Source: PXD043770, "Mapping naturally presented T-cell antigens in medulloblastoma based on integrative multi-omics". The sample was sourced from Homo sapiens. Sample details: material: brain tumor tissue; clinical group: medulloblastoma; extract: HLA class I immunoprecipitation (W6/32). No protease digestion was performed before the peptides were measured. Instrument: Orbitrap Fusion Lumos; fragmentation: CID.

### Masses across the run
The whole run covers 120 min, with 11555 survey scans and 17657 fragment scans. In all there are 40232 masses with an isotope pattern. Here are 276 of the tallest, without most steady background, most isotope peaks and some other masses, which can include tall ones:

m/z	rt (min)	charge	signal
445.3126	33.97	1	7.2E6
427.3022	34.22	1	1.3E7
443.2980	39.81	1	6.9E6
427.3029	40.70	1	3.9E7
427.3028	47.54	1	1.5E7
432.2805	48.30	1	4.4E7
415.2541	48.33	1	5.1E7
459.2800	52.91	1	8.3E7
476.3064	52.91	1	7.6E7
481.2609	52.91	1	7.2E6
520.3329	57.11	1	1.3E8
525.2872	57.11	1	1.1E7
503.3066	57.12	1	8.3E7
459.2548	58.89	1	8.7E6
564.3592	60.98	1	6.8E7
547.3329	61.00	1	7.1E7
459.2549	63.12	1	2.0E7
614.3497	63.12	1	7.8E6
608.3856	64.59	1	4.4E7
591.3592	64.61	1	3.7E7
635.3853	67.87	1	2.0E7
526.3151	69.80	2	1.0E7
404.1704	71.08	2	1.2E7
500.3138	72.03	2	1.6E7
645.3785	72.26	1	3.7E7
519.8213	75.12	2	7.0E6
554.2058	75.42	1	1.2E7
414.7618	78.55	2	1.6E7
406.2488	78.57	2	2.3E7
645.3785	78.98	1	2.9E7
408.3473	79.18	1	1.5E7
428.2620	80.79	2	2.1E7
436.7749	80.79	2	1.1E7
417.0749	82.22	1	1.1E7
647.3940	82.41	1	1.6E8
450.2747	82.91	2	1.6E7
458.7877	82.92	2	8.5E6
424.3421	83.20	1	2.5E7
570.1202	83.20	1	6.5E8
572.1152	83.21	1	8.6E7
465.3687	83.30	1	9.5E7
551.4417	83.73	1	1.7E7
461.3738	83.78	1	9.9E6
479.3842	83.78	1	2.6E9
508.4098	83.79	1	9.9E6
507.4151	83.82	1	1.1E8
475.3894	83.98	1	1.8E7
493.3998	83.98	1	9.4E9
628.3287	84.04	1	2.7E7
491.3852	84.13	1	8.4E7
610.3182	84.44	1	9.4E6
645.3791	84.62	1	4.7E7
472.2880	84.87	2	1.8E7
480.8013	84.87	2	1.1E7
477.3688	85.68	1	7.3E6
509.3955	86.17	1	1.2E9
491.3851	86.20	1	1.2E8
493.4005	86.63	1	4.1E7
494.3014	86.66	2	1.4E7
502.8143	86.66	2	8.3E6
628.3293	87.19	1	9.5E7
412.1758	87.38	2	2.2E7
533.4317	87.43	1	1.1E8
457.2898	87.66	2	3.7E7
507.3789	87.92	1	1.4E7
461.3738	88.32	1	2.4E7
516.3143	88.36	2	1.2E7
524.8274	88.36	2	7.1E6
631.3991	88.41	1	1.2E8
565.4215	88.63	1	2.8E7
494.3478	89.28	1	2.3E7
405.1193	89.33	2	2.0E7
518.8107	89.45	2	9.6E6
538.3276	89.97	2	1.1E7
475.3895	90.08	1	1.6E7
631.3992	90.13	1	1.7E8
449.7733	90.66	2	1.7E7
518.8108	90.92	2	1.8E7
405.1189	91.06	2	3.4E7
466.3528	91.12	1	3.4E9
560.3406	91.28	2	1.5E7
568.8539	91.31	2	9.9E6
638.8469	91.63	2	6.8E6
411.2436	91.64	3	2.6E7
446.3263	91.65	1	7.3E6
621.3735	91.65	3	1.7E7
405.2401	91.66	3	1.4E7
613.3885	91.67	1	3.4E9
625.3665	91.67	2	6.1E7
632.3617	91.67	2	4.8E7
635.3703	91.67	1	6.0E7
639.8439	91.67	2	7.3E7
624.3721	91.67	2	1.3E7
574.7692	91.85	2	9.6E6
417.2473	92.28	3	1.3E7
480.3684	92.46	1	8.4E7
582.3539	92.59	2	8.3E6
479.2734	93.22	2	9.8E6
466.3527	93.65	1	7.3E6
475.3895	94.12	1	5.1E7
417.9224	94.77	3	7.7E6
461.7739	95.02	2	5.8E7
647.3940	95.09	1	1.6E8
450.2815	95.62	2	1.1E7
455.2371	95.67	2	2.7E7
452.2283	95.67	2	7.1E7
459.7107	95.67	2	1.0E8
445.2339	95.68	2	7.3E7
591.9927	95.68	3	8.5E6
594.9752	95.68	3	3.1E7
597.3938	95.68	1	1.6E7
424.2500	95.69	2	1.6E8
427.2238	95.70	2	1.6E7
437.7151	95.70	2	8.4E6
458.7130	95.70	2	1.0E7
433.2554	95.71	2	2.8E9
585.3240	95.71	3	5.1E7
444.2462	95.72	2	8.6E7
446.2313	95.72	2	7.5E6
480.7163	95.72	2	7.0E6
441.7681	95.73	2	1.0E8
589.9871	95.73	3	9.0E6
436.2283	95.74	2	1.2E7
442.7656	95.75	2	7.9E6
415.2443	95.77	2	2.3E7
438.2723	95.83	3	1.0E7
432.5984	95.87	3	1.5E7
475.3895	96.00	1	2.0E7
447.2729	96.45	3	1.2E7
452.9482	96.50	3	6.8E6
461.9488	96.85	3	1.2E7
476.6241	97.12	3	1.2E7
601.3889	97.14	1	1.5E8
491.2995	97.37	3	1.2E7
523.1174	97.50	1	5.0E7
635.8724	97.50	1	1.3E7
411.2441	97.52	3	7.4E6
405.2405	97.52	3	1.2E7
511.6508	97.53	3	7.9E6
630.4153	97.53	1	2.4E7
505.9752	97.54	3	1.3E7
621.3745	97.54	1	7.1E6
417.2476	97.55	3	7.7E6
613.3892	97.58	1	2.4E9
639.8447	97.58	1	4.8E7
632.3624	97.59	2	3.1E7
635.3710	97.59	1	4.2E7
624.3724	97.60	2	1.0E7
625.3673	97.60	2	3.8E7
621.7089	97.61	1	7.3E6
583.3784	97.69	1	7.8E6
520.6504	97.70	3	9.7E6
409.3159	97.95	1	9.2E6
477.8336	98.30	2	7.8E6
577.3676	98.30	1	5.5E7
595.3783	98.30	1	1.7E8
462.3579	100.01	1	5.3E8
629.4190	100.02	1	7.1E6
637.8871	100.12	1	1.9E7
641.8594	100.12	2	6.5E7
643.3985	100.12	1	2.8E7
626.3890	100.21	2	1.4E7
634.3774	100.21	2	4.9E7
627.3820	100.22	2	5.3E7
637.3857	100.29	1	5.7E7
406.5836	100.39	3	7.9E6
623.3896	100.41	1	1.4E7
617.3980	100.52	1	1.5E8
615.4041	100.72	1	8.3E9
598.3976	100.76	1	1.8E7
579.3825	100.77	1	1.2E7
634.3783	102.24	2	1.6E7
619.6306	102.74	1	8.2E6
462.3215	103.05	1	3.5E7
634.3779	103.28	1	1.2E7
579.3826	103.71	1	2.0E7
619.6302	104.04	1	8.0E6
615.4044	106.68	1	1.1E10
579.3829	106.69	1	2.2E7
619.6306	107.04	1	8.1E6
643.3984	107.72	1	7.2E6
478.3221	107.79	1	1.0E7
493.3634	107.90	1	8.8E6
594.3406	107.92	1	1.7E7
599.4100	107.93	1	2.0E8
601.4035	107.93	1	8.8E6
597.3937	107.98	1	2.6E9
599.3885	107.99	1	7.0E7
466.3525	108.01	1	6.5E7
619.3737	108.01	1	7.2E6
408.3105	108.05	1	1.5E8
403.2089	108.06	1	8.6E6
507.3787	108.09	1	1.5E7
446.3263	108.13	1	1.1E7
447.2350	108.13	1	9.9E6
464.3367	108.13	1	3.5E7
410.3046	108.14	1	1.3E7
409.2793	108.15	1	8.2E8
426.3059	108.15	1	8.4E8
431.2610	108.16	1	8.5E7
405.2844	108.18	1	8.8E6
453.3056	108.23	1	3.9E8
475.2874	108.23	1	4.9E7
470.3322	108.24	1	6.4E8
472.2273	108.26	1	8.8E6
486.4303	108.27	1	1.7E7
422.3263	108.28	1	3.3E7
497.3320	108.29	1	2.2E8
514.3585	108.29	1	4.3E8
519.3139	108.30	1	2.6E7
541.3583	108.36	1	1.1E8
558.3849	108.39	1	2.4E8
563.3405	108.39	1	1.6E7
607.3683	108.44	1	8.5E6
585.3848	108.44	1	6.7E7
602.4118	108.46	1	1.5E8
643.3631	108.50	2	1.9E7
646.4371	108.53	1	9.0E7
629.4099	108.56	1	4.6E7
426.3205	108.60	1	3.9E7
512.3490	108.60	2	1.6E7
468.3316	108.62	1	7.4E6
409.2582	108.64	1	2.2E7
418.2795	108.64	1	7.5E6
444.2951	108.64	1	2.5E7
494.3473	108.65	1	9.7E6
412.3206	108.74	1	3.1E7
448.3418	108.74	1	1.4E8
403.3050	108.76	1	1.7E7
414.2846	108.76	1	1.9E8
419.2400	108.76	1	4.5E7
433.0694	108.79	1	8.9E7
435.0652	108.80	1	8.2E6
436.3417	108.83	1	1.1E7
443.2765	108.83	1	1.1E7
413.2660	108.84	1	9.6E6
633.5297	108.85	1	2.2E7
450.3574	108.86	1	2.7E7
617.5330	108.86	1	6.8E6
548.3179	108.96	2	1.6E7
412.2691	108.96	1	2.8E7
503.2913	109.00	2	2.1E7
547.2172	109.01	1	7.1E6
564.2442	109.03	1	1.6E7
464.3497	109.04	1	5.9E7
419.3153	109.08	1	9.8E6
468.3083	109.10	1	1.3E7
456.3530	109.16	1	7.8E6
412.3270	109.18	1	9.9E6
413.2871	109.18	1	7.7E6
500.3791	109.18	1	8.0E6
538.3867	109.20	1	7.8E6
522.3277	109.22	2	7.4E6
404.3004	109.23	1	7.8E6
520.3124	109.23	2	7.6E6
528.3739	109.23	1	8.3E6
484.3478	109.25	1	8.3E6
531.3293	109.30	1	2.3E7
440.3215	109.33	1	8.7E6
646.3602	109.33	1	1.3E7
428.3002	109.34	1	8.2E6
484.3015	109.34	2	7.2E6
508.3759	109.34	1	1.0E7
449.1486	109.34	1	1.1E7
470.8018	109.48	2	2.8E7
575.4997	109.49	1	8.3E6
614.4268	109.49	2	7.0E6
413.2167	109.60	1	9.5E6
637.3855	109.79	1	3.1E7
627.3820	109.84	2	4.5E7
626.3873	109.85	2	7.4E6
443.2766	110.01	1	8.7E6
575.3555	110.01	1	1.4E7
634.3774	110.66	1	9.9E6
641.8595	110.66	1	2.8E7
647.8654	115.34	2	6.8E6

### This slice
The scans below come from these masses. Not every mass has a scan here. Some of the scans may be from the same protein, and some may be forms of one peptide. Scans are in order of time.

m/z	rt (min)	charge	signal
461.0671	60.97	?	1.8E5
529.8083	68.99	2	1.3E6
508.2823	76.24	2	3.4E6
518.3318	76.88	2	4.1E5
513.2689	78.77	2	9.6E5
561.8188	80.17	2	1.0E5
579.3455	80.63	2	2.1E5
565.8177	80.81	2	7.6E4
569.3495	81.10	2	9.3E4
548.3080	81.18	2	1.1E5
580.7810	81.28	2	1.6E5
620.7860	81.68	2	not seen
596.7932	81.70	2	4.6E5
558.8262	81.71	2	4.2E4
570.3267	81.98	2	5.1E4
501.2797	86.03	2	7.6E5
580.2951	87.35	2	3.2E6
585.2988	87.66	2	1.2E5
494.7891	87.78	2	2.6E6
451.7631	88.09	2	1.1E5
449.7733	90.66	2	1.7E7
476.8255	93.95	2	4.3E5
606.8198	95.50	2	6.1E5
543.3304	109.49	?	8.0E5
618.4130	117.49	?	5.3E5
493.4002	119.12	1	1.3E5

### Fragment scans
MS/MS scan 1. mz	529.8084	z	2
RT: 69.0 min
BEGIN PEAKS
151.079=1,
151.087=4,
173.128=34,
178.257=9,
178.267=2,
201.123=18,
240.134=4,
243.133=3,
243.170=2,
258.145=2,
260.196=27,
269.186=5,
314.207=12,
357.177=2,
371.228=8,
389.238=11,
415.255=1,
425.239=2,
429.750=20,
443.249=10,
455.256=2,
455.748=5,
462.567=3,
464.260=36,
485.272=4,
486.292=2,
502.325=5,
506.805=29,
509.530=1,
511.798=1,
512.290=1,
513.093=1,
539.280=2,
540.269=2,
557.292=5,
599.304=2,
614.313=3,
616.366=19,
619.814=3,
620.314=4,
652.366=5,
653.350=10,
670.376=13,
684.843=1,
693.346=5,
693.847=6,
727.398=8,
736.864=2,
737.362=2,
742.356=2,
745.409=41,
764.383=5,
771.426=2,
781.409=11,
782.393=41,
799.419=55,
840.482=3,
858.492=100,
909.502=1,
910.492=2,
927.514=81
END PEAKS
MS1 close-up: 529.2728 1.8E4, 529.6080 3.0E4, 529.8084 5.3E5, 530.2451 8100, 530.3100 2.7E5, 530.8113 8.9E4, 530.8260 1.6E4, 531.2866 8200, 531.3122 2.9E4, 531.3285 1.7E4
Peaks accounted for:
ion	m/z
y(2) +KI	260.196
y(3) +E	389.238
y(4) +L	502.325
y(5) +N	616.366
y(6) +E	745.409
y(7) +L	858.492
y(7)^2+	429.750
y(8)^2+ +L	486.292
b(2) +SL	201.123
b(3) +L	314.207
b(4) +E	443.249
b(5) +N	557.292
b(6) +L	670.376
b(7) +E	799.419
b(8) +K	927.514
b(8)^2+	464.260
y(2)-NH3	243.170
y(3)-H2O	371.228
y(6)-H2O	727.398
y(7)-H2O	840.482
b(4)-H2O	425.239
b(5)-H2O	539.280
b(5)-NH3	540.269
b(6)-H2O	652.366
b(6)-NH3	653.350
b(7)-H2O	781.409
b(7)-NH3	782.393
b(8)-H2O	909.502
b(8)-NH3	910.492
b(8)-H2O^2+	455.256
b(8)-NH3^2+	455.748
a(2)	173.128
a(4)	415.255
a(7)	771.426
EK-H2O internal	240.134
LE internal	243.133
EK internal	258.145
LEN internal	357.177
NLEK internal	485.272
Candidate: SLLENLEKI
Estimated confidence: 0.90

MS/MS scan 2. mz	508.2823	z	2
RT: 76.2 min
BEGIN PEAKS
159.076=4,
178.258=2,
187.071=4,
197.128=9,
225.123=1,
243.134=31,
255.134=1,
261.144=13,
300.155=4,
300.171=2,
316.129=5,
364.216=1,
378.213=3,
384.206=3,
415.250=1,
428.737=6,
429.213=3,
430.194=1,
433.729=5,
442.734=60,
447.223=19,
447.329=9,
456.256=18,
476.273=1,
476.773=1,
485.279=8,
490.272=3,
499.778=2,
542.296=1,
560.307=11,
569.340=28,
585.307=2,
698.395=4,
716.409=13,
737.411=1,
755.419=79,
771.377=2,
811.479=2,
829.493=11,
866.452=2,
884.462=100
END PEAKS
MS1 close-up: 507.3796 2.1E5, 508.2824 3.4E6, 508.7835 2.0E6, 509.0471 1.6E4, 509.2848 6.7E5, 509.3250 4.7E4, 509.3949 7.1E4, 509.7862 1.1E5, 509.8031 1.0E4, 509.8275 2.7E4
Peaks accounted for:
ion	m/z
y(2) +EI	261.144
y(3) +W	447.223
y(4) +L	560.307
y(5) +R	716.409
y(6) +L	829.493
y(6)^2+	415.250
b(2) +DA	187.071
b(3) +L	300.155
b(4) +R	456.256
b(5) +L	569.340
b(6) +W	755.419
b(6)^2+	378.213
b(7) +E	884.462
b(7)^2+	442.734
y(2)-H2O	243.134
y(3)-H2O	429.213
y(4)-H2O	542.296
y(5)-H2O	698.395
y(6)-H2O	811.479
b(6)-H2O	737.411
b(7)-H2O	866.452
b(7)-H2O^2+	433.729
a(2)	159.076
LW internal	300.171
WE internal	316.129
Candidate: DALRLWEI
Estimated confidence: 0.99

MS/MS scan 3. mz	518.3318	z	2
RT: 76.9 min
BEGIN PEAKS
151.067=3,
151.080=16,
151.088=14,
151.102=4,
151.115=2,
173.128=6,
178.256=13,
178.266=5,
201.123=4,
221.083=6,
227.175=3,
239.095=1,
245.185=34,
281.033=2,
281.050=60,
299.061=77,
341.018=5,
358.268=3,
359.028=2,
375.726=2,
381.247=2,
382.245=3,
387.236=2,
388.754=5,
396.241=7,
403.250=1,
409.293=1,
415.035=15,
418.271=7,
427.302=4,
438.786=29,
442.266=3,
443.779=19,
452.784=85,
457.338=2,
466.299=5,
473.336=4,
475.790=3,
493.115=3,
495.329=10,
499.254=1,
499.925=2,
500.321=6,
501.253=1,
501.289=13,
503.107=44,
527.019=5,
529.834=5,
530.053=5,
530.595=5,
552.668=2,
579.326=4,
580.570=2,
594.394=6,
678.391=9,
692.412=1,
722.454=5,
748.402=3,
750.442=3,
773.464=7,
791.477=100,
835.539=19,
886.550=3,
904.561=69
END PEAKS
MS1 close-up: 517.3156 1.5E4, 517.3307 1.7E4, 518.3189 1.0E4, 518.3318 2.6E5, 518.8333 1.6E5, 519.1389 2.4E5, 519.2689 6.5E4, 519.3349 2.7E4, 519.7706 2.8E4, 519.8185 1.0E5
Peaks accounted for:
ion	m/z
y(2) +LL	245.185
y(3) +L	358.268
y(4) +V	457.338
y(5) +H	594.394
y(6) +Q	722.454
y(7) +L	835.539
y(7)^2+	418.271
b(2) +SL	201.123
b(4) +LQ	442.266
b(5) +H	579.326
b(6) +V	678.391
b(7) +L	791.477
b(7)^2+	396.241
b(8) +L	904.561
b(8)^2+	452.784
y(2)-H2O	227.175
y(8)-NH3^2+	466.299
b(7)-H2O	773.464
b(7)-H2O^2+	387.236
b(8)-H2O	886.550
b(8)-H2O^2+	443.779
a(2)	173.128
Candidate: SLLQHVLLL
Estimated confidence: 0.99

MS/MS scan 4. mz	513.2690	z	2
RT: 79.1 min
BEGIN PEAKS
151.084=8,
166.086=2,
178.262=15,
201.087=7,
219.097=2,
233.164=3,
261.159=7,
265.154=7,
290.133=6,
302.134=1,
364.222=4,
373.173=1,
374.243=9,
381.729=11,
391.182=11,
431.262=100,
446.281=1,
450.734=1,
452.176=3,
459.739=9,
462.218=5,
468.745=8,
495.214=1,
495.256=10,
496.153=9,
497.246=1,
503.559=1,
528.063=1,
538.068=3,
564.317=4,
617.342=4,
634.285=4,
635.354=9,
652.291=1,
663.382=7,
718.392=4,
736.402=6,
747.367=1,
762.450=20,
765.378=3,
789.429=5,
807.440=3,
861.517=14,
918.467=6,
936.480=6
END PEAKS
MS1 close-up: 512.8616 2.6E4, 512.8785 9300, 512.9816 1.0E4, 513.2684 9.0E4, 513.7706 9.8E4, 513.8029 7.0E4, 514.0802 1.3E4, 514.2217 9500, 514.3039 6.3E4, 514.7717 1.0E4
Peaks accounted for:
ion	m/z
y(2) +EA	219.097
y(6)	652.291
y(7) +L	765.378
b(2) +FL	261.159
b(3) +L	374.243
b(4) +G	431.262
b(7) +NVY	807.440
b(8) +E	936.480
y(2)-H2O	201.087
y(6)-H2O	634.285
y(7)-H2O	747.367
b(7)-H2O	789.429
b(8)-H2O	918.467
a(2)	233.164
Candidate: FLLGNVYEA
Estimated confidence: 0.99

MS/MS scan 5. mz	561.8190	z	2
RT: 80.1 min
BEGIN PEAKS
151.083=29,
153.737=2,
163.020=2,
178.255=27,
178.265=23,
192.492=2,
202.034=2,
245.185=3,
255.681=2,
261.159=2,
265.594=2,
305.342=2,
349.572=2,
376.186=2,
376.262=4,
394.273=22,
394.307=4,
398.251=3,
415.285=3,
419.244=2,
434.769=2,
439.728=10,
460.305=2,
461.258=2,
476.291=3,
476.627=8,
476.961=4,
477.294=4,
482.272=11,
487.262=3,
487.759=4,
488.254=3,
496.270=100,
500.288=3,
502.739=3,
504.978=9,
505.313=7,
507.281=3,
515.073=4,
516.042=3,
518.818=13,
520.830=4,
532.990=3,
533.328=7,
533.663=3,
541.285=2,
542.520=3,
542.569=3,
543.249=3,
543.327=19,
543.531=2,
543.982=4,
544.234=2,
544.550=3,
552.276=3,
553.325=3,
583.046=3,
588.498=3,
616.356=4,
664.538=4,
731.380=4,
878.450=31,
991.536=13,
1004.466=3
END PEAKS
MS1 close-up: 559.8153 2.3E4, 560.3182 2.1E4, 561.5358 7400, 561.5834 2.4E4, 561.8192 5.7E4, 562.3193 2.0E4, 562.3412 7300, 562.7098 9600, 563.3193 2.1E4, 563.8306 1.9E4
Peaks accounted for:
ion	m/z
y(2) +LL	245.185
y(4) +DF	507.281
b(3) +RLQ	398.251
b(5) +AF	616.356
b(6) +D	731.380
b(7) +F	878.450
b(7)^2+	439.728
b(8) +L	991.536
b(8)^2+	496.270
b(8)-H2O^2+	487.262
b(8)-NH3^2+	487.759
DFL internal	376.186
Candidate: RLQAFDFLL
Estimated confidence: 0.95

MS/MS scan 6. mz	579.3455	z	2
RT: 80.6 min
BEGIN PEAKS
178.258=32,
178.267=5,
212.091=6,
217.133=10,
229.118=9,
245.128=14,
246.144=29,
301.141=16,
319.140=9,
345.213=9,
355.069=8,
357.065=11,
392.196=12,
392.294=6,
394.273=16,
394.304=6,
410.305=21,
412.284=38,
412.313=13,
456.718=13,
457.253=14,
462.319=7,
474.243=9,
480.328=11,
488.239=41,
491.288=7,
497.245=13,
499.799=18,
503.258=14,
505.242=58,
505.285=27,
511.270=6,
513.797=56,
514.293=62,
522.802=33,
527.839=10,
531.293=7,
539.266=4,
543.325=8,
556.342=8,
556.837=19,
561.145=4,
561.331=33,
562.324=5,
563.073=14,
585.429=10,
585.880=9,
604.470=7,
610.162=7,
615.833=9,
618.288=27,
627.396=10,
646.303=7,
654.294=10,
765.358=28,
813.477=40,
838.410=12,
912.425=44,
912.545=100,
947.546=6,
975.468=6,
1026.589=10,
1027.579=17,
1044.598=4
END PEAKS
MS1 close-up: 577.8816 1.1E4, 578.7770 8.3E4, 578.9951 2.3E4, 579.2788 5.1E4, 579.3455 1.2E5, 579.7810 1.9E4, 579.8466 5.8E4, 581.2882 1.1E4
Peaks accounted for:
ion	m/z
y(2) +NI	246.144
y(3) +V	345.213
y(4) +W	531.293
y(7) +LRF	947.546
y(8) +P	1044.598
y(8)^2+	522.802
b(4)	480.328
b(5) +F	627.396
b(6) +W	813.477
b(7) +V	912.545
b(8) +N	1026.589
b(8)^2+	513.797
y(2)-NH3	229.118
y(8)-NH3	1027.579
y(8)-NH3^2+	514.293
b(4)-H2O	462.319
b(8)-NH3^2+	505.285
Candidate: LPLRFWVNI
Estimated confidence: 0.99
Likely co-fragmented peptide: FPFFDIAHY/2 at m/z 578.78, with b(2) 245.128, y(2) 319.140, b(3) 392.196, y(4) 503.258, b(4) 539.266, y(5) 618.288, b(5) 654.294, y(6) 765.358, b(7) 838.410, y(7) 912.425, b(8) 975.468

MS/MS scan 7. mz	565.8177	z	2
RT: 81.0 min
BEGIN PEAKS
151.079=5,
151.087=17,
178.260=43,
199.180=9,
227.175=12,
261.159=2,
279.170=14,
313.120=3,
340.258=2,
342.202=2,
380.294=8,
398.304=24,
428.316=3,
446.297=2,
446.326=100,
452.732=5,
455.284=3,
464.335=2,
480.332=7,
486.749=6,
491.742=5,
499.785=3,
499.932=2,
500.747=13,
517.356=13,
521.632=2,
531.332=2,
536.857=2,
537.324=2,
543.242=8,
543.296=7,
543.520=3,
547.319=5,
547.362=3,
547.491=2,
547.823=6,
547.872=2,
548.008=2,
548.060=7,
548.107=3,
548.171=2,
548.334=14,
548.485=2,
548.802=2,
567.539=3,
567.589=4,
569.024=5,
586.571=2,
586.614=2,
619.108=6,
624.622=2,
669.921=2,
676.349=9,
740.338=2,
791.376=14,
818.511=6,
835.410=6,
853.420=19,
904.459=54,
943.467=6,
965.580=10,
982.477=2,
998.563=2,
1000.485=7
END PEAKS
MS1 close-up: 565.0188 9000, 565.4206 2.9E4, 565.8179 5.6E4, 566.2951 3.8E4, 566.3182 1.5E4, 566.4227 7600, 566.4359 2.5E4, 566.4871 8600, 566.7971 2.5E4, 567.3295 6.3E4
Peaks accounted for:
ion	m/z
y(2) +FM(ox)	313.120
y(5) +IHI	676.349
y(6) +D	791.376
y(7) +L	904.459
y(7)^2+	452.732
b(2) +IL	227.175
b(3) +L	340.258
b(4) +D	455.284
b(7) +IHI	818.511
b(8) +F	965.580
a(2)	199.180
LLD internal	342.202
Candidate: ILLDIHIFM(ox)
Estimated confidence: 0.99

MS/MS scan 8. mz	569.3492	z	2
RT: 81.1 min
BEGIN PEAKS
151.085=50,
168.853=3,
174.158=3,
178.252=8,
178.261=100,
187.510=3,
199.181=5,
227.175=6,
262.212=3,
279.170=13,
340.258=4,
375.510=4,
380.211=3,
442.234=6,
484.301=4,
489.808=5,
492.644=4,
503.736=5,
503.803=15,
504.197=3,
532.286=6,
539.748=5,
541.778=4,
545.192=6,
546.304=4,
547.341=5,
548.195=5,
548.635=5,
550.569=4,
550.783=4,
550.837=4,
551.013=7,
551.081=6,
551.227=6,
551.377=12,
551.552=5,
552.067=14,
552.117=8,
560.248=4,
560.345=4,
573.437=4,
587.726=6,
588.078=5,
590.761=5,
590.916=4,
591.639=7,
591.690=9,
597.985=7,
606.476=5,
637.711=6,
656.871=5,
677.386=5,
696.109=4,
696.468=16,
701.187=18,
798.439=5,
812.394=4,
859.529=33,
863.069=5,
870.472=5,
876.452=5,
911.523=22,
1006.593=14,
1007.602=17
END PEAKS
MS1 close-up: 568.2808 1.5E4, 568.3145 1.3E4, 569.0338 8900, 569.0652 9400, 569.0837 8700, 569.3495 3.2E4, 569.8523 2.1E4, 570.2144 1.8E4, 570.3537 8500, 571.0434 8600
Peaks accounted for:
ion	m/z
y(2) +FL	279.170
y(3) +Y	442.234
y(6) +KDI	798.439
y(7) +I	911.523
b(2) +LL	227.175
b(3) +I	340.258
b(6) +KDI	696.468
b(7) +Y	859.529
b(8) +F	1006.593
b(8)^2+	503.803
a(2)	199.181
p-H2O^2+	560.345
Candidate: LLIKDIYFL
Estimated confidence: 0.99

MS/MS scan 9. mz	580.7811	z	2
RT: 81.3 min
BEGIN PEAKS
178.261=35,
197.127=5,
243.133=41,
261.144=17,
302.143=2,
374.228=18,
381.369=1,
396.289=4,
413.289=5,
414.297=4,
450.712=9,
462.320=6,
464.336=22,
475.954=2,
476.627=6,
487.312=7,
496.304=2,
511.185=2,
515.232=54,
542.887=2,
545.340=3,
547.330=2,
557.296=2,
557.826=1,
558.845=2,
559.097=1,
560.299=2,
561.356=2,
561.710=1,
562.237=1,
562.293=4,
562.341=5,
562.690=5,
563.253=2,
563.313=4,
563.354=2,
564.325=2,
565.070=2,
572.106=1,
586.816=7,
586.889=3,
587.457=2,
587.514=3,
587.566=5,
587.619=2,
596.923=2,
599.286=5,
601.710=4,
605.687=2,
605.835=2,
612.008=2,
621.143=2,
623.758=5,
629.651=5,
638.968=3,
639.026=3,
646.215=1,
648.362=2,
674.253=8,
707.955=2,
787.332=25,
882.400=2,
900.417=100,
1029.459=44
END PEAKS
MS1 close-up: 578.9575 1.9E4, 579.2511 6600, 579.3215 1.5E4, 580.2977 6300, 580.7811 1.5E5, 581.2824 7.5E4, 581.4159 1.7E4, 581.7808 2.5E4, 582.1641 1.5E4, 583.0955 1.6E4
Peaks accounted for:
ion	m/z
y(2) +EL	261.144
y(3) +I	374.228
y(4) +L	487.312
b(4)	511.185
b(5) +Y	674.253
b(6) +L	787.332
b(7) +I	900.417
b(8) +E	1029.459
y(2)-H2O	243.133
b(7)-H2O	882.400
Candidate: FM(ox)SEYLIEL
Estimated confidence: 0.99

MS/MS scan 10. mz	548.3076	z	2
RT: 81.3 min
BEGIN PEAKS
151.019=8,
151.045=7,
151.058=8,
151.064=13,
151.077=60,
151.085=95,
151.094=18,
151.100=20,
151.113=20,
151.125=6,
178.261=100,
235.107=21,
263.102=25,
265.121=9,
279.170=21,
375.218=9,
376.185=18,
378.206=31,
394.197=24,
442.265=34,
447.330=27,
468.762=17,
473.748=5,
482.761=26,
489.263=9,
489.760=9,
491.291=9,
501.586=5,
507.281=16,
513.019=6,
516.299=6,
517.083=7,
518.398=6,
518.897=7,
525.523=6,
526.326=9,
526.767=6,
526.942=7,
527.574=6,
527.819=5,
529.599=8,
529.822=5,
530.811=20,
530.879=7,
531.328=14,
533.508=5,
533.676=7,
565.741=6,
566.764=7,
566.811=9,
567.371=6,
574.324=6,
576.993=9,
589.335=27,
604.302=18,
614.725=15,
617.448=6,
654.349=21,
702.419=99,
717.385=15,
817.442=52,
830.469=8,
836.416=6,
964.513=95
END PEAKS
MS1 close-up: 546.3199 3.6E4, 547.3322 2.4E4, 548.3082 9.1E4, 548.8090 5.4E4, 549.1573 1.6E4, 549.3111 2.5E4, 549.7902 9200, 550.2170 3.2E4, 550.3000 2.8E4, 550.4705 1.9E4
Peaks accounted for:
ion	m/z
y(2) +FL	279.170
y(3) +D	394.197
y(4) +I	507.281
y(5) +F	654.349
b(4)	442.265
b(5) +F	589.335
b(6) +I	702.419
b(7) +D	817.442
b(8) +F	964.513
b(8)^2+	482.761
y(3)-H2O	376.185
y(7)-H2O	836.416
Candidate: KLAEFIDFL
Estimated confidence: 0.99

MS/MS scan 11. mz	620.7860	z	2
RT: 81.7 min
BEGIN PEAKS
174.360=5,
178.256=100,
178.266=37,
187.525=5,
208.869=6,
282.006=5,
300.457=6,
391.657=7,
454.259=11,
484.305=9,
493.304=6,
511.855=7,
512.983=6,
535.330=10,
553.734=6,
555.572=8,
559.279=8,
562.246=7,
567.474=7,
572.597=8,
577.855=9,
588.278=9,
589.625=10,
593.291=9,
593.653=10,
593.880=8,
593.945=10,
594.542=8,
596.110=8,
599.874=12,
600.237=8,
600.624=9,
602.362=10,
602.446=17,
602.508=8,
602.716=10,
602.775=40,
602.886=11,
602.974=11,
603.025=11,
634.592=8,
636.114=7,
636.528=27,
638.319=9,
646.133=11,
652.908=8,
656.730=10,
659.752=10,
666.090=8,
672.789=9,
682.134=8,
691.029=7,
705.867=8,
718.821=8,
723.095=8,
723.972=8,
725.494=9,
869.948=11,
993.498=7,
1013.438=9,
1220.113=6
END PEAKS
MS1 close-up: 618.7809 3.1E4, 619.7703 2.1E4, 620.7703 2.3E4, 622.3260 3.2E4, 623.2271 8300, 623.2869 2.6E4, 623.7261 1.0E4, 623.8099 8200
Peaks accounted for: -
Candidate: no peptide assigned

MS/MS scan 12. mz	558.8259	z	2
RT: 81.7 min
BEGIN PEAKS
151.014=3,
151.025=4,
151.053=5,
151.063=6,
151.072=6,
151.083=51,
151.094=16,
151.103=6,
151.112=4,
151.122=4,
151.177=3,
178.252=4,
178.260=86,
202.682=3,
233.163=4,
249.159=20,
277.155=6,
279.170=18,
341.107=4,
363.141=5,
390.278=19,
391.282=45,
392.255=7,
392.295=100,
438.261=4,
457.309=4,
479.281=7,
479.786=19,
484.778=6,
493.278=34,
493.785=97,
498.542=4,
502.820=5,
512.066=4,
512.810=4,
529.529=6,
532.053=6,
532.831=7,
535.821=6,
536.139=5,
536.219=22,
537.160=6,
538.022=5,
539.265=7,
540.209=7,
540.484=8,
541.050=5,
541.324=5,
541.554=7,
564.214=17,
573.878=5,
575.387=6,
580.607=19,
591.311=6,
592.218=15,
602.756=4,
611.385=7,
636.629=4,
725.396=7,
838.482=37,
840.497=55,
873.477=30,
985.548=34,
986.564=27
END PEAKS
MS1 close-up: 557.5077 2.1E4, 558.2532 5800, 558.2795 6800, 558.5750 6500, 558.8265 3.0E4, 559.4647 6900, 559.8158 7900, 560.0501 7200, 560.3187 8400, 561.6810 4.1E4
Peaks accounted for:
ion	m/z
y(2) +FL	279.170
y(3) +L	392.255
y(7)	840.497
b(2) +YL	277.155
b(6)	725.396
b(7) +L	838.482
b(8) +F	985.548
b(8)^2+	493.278
a(2)	249.159
Candidate: YLPHLTLFL
Estimated confidence: 0.95

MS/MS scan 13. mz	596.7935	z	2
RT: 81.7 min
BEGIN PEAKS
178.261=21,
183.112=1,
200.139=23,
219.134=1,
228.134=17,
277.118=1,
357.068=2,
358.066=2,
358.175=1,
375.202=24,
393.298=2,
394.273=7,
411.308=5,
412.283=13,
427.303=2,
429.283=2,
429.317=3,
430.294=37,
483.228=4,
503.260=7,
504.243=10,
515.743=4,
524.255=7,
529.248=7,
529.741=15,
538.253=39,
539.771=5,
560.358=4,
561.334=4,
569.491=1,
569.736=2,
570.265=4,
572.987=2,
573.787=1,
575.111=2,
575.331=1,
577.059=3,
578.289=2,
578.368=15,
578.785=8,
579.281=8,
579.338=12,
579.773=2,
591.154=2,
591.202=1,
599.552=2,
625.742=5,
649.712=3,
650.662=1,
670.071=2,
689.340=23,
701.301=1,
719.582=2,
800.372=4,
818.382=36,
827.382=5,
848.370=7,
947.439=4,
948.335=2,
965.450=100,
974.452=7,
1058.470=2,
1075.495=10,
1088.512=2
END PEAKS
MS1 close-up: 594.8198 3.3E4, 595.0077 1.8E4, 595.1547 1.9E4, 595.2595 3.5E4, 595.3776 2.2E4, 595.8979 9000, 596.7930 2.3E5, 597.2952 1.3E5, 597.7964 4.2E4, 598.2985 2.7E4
Peaks accounted for:
ion	m/z
y(2) +TV	219.134
y(4) +HF	503.260
y(5) +W	689.340
y(6) +E	818.382
y(7) +F	965.450
y(7)^2+	483.228
y(8)^2+ +L	539.771
b(2) +NL	228.134
b(3) +F	375.202
b(4) +E	504.243
b(6) +WH	827.382
b(7) +F	974.452
b(8) +T	1075.495
b(8)^2+	538.253
y(6)-H2O	800.372
y(7)-H2O	947.439
b(3)-NH3	358.175
b(8)-NH3	1058.470
b(8)-H2O^2+	529.248
b(8)-NH3^2+	529.741
a(2)	200.139
FE internal	277.118
Candidate: NLFEWHFTV
Estimated confidence: 0.99

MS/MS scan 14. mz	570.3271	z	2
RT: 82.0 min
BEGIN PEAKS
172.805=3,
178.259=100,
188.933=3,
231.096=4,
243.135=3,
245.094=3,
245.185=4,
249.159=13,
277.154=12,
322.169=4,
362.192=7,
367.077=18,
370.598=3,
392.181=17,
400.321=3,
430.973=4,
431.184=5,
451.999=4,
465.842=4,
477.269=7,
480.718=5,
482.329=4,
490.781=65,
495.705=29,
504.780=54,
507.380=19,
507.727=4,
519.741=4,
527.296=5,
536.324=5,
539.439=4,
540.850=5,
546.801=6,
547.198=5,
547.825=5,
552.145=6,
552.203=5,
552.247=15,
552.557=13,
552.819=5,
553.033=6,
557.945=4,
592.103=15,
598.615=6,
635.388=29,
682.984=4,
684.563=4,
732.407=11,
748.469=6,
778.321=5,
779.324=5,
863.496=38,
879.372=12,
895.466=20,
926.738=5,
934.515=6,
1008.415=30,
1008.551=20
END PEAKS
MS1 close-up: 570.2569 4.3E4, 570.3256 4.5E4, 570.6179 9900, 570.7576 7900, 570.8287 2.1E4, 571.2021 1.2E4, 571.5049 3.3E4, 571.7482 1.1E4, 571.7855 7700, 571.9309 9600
Peaks accounted for:
ion	m/z
y(2) +LL	245.185
y(5) +ARY	635.388
y(6) +I	748.469
y(7) +D	863.496
b(2) +YL	277.154
b(3) +D	392.181
b(6) +IAR	732.407
b(7) +Y	895.466
b(8) +L	1008.551
b(8)^2+	504.780
a(2)	249.159
Candidate: YLDIARYLL
Estimated confidence: 0.99

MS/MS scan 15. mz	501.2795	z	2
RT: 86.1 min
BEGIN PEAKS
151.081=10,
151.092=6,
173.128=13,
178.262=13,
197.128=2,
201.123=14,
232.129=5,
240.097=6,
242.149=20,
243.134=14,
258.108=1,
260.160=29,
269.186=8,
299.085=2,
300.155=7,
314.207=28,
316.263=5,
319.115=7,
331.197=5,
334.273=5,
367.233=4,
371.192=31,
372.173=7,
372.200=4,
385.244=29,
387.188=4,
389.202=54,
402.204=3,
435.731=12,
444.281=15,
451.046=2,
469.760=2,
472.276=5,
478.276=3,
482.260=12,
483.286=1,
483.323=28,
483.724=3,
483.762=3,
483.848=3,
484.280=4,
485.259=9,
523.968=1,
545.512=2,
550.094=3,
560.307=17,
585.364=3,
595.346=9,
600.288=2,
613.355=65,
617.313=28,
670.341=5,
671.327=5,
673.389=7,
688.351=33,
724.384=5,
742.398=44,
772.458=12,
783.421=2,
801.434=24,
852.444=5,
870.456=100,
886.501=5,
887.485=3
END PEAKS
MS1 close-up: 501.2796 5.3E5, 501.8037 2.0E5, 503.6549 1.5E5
Peaks accounted for:
ion	m/z
y(2) +QL	260.160
y(3) +E	389.202
y(5) +DL	617.313
y(6) +A	688.351
y(7) +I	801.434
b(2) +SL	201.123
b(3) +I	314.207
b(4) +A	385.244
b(6) +DL	613.355
b(7) +E	742.398
b(8) +Q	870.456
y(2)-H2O	242.149
y(2)-NH3	243.134
y(3)-H2O	371.192
y(3)-NH3	372.173
y(4)-H2O	484.280
y(4)-NH3	485.259
y(5)-NH3	600.288
y(6)-H2O	670.341
y(6)-NH3	671.327
y(7)-H2O	783.421
b(4)-H2O	367.233
b(5)-H2O	482.260
b(6)-H2O	595.346
b(7)-H2O	724.384
b(8)-H2O	852.444
a(2)	173.128
a(6)	585.364
EQ-H2O internal	240.097
EQ internal	258.108
IAD internal	300.155
Candidate: SLIADLEQL
Estimated confidence: 0.99

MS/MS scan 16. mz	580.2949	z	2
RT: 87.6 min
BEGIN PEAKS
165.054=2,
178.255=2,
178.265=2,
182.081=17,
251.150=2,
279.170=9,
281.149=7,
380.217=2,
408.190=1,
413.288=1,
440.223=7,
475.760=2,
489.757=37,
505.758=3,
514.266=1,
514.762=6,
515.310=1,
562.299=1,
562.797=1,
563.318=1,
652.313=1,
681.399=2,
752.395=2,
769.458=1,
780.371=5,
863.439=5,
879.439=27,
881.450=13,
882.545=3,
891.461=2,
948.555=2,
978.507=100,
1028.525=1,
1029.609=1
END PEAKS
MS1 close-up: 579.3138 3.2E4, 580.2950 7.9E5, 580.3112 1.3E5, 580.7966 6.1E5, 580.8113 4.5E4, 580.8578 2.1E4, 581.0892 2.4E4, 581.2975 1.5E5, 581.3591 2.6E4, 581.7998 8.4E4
Peaks accounted for:
ion	m/z
y(1) +Y	182.081
y(2) +V	281.149
y(3) +V	380.217
y(6) +PFQ	752.395
b(3) +FPY	408.190
b(5) +PF	652.313
b(6) +Q	780.371
b(7) +V	879.439
b(8) +V	978.507
Candidate: FPYPFQVVY
Estimated confidence: 0.99
Likely co-fragmented peptide: VLWKEILFL/2 at m/z 580.86, with y(2) 279.170, b(6) 769.458, b(7) 882.545, y(7) 948.555, b(8) 1029.609

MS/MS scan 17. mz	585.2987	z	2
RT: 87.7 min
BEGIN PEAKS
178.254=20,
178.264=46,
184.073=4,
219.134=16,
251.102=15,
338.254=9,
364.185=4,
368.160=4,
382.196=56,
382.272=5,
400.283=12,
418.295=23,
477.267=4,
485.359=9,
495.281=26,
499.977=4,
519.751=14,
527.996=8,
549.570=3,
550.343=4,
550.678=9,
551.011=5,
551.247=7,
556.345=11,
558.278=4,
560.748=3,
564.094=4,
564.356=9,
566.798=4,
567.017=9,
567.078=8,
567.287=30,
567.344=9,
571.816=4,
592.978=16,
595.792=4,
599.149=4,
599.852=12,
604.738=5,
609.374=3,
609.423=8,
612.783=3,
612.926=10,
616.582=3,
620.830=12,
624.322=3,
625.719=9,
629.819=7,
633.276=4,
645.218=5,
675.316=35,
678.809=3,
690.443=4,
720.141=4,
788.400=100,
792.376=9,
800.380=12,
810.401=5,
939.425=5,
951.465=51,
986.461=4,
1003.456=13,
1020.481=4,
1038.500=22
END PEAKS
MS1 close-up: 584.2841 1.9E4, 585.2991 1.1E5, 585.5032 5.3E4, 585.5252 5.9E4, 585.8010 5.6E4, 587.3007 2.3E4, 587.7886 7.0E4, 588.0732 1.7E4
Peaks accounted for:
ion	m/z
y(2) +SL	219.134
y(3) +Y	382.196
y(4) +I	495.281
y(5) +E	624.322
y(6) +W	810.401
b(5)	675.316
b(6) +I	788.400
b(7) +Y	951.465
b(8) +S	1038.500
y(3)-H2O	364.185
y(4)-H2O	477.267
y(7)-H2O	939.425
b(8)-H2O	1020.481
YS internal	251.102
Candidate: VLM(ox)WEIYSL
Estimated confidence: 0.99

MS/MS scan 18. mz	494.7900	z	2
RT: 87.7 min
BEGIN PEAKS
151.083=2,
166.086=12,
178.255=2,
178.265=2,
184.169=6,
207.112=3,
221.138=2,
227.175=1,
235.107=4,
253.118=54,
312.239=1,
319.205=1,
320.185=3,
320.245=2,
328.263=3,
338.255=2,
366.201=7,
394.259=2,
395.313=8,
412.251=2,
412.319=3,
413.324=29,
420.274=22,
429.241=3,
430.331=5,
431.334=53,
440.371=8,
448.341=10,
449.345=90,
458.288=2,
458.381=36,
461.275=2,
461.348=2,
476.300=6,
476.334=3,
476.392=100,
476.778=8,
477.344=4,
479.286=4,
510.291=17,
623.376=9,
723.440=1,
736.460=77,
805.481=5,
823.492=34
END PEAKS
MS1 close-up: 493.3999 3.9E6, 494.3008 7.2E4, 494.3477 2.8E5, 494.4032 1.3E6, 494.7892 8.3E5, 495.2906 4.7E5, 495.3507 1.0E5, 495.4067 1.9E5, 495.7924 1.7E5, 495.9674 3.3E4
Peaks accounted for:
ion	m/z
y(1) +F	166.086
y(2) +S	253.118
y(3) +I	366.201
y(4) +I	479.286
b(5)	510.291
b(6) +I	623.376
b(7) +I	736.460
b(8) +S	823.492
y(2)-H2O	235.107
y(4)-H2O	461.275
b(8)-H2O	805.481
Candidate: IPLGEIISF
Estimated confidence: 0.99

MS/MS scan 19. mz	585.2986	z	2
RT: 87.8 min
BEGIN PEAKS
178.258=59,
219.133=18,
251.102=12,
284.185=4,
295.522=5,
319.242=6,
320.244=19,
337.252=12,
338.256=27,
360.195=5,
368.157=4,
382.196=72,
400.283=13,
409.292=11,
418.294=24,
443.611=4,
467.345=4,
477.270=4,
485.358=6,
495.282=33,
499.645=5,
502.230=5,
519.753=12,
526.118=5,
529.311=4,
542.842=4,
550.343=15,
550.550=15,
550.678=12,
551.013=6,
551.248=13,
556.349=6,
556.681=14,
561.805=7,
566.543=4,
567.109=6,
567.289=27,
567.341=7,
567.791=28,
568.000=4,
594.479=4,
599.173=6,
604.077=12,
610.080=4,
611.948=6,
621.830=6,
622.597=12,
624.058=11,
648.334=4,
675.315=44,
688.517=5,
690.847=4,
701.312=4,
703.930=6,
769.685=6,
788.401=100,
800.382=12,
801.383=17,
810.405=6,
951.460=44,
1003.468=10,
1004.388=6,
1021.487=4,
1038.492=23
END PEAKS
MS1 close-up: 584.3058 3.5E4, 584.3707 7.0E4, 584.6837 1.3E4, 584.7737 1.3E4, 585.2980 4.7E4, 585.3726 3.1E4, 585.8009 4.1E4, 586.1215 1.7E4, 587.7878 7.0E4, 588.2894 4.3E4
Same precursor as scan 17 and at about the same time. Shared peaks include that scan's b(5), b(6), b(7), b(8), y(2), y(3), y(4) and y(6).
Peaks accounted for:
ion	m/z
y(2) +SL	219.133
y(3) +Y	382.196
y(4) +I	495.282
y(6) +WE	810.405
b(3) +VLM(ox)	360.195
b(5) +WE	675.315
b(6) +I	788.401
b(7) +Y	951.460
b(8) +S	1038.492
y(4)-H2O	477.270
Candidate: VLM(ox)WEIYSL
Estimated confidence: 0.99

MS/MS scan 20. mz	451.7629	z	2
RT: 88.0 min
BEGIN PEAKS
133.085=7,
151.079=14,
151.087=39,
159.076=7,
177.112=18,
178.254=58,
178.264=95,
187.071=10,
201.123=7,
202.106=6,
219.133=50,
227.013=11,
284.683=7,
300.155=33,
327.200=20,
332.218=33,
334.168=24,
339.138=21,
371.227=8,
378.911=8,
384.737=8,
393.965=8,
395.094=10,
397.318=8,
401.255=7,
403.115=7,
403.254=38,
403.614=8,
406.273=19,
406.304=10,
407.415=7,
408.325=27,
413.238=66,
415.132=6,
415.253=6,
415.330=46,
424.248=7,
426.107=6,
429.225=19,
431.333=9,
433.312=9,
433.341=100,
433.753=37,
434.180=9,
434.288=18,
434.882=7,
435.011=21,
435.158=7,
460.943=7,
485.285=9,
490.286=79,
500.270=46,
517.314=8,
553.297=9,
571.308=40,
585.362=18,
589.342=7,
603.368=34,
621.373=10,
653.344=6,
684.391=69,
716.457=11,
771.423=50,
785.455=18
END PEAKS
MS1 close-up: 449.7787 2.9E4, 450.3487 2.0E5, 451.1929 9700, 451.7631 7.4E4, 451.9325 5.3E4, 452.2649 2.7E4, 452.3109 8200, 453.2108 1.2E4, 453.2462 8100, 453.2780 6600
Peaks accounted for:
ion	m/z
y(2) +SI	219.133
y(3) +L	332.218
y(4) +A	403.254
y(5) +S	490.286
y(6) +L	603.368
y(7) +L	716.457
b(2) +DA	187.071
b(3) +L	300.155
b(4) +L	413.238
b(5) +S	500.270
b(6) +A	571.308
b(7) +L	684.391
b(8) +S	771.423
y(2)-H2O	201.123
y(6)-H2O	585.362
b(6)-H2O	553.297
a(2)	159.076
Candidate: DALLSALSI
Estimated confidence: 0.99

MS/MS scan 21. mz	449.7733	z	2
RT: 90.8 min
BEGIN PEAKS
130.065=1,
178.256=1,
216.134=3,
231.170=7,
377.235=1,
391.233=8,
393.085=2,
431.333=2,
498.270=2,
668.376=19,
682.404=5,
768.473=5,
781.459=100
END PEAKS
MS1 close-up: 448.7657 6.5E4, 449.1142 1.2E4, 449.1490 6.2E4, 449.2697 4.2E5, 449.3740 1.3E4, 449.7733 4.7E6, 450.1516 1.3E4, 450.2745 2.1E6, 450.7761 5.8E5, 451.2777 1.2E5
Peaks accounted for:
ion	m/z
y(2) +IV	231.170
b(4)	498.270
b(6) +GL	668.376
b(7) +I	781.459
Candidate: TPWLGLIV
Estimated confidence: 0.90

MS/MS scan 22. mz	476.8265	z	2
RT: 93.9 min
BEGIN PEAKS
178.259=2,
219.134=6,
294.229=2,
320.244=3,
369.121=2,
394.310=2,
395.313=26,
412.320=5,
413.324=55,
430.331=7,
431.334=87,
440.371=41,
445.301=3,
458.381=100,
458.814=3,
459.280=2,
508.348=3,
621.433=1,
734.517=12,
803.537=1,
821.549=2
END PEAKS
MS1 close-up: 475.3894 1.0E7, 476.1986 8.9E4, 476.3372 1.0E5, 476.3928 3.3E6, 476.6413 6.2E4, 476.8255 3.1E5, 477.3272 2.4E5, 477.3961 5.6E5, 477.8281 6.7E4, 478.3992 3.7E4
Peaks accounted for:
ion	m/z
y(2) +SL	219.134
y(4) +II	445.301
b(5)	508.348
b(6) +I	621.433
b(7) +I	734.517
b(8) +S	821.549
b(8)-H2O	803.537
Candidate: LPLAIIISL
Estimated confidence: 0.25
Runners-up: VPLVVLISI - 0.20; LAPLLLLSL - 0.20; PLLLALLSL - 0.10
Another sequence also explains some of the peaks.

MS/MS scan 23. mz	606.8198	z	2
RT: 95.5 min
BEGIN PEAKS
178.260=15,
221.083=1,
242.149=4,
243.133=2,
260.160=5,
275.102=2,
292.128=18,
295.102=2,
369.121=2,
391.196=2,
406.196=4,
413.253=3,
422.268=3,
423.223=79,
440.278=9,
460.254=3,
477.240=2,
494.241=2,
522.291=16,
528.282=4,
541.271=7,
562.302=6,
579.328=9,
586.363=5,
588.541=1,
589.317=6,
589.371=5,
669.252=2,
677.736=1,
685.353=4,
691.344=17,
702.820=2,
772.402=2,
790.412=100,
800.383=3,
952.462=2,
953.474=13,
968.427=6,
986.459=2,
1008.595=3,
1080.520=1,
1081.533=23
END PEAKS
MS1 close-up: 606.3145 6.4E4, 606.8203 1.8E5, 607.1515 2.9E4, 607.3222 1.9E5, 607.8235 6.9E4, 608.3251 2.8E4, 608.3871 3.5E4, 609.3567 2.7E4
Peaks accounted for:
ion	m/z
y(2) +QL	260.160
y(3) +Y	423.223
y(4) +V	522.291
y(5) +Y	685.353
y(6) +D	800.383
y(7) +W	986.459
b(3) +LLW	413.253
b(4) +D	528.282
b(5) +Y	691.344
b(6) +V	790.412
b(7) +Y	953.474
b(8) +Q	1081.533
y(2)-H2O	242.149
y(2)-NH3	243.133
y(3)-NH3	406.196
b(6)-H2O	772.402
YQ internal	292.128
VYQ internal	391.196
Candidate: LLWDYVYQL
Estimated confidence: 0.99

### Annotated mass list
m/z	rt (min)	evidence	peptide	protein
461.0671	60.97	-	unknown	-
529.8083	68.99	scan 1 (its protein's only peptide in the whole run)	SLLENLEKI	HNRNPCL1 (or a close relative) (rests on one peptide)
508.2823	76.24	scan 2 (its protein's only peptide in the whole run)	DALRLWEI	ALOX12 (or a close relative) (rests on one peptide)
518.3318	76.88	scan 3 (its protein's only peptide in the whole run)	SLLQHVLLL	HDAC5 (rests on one peptide)
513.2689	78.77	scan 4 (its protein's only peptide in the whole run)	FLLGNVYEA	AAR2 (rests on one peptide)
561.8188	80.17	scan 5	RLQAFDFLL	TSC2
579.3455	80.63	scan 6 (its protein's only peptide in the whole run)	LPLRFWVNI	PLXND1 (or a close relative) (rests on one peptide)
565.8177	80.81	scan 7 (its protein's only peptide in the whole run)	ILLDIHIFM(ox)	CKAP5 (rests on one peptide)
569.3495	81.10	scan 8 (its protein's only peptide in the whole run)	LLIKDIYFL	RASGEF1B (or a close relative) (rests on one peptide)
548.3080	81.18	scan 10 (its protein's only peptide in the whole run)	KLAEFIDFL	FUT11 (rests on one peptide)
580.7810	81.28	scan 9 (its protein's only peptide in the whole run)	FM(ox)SEYLIEL	TDRD7 (rests on one peptide)
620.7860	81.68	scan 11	unknown	-
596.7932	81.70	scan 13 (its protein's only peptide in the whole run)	NLFEWHFTV	UBE2J1 (rests on one peptide)
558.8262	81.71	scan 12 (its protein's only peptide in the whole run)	YLPHLTLFL	CLN8 (rests on one peptide)
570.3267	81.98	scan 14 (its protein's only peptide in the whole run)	YLDIARYLL	PPP1R12C (rests on one peptide)
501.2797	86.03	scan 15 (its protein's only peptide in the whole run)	SLIADLEQL	FBLIM1 (rests on one peptide)
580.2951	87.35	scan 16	FPYPFQVVY	BTK
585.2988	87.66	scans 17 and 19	VLM(ox)WEIYSL	BTK
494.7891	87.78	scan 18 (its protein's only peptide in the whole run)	IPLGEIISF	ASAH1 (rests on one peptide)
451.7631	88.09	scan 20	DALLSALSI	SPTBN1
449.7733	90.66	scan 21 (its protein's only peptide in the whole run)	TPWLGLIV	TIMP3 (rests on one peptide)
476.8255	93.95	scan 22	LPLAIIISL (only a guess)	-
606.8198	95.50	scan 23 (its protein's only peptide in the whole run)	LLWDYVYQL	ETV6 (or a close relative) (rests on one peptide)
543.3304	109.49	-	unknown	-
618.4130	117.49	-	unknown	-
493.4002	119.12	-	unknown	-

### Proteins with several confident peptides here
- Scans 16, 17 and 19: 2 peptides of Tyrosine-protein kinase BTK (BTK, Q06187). These scans cover residues 98-106 and 585-593 of its 659 residues.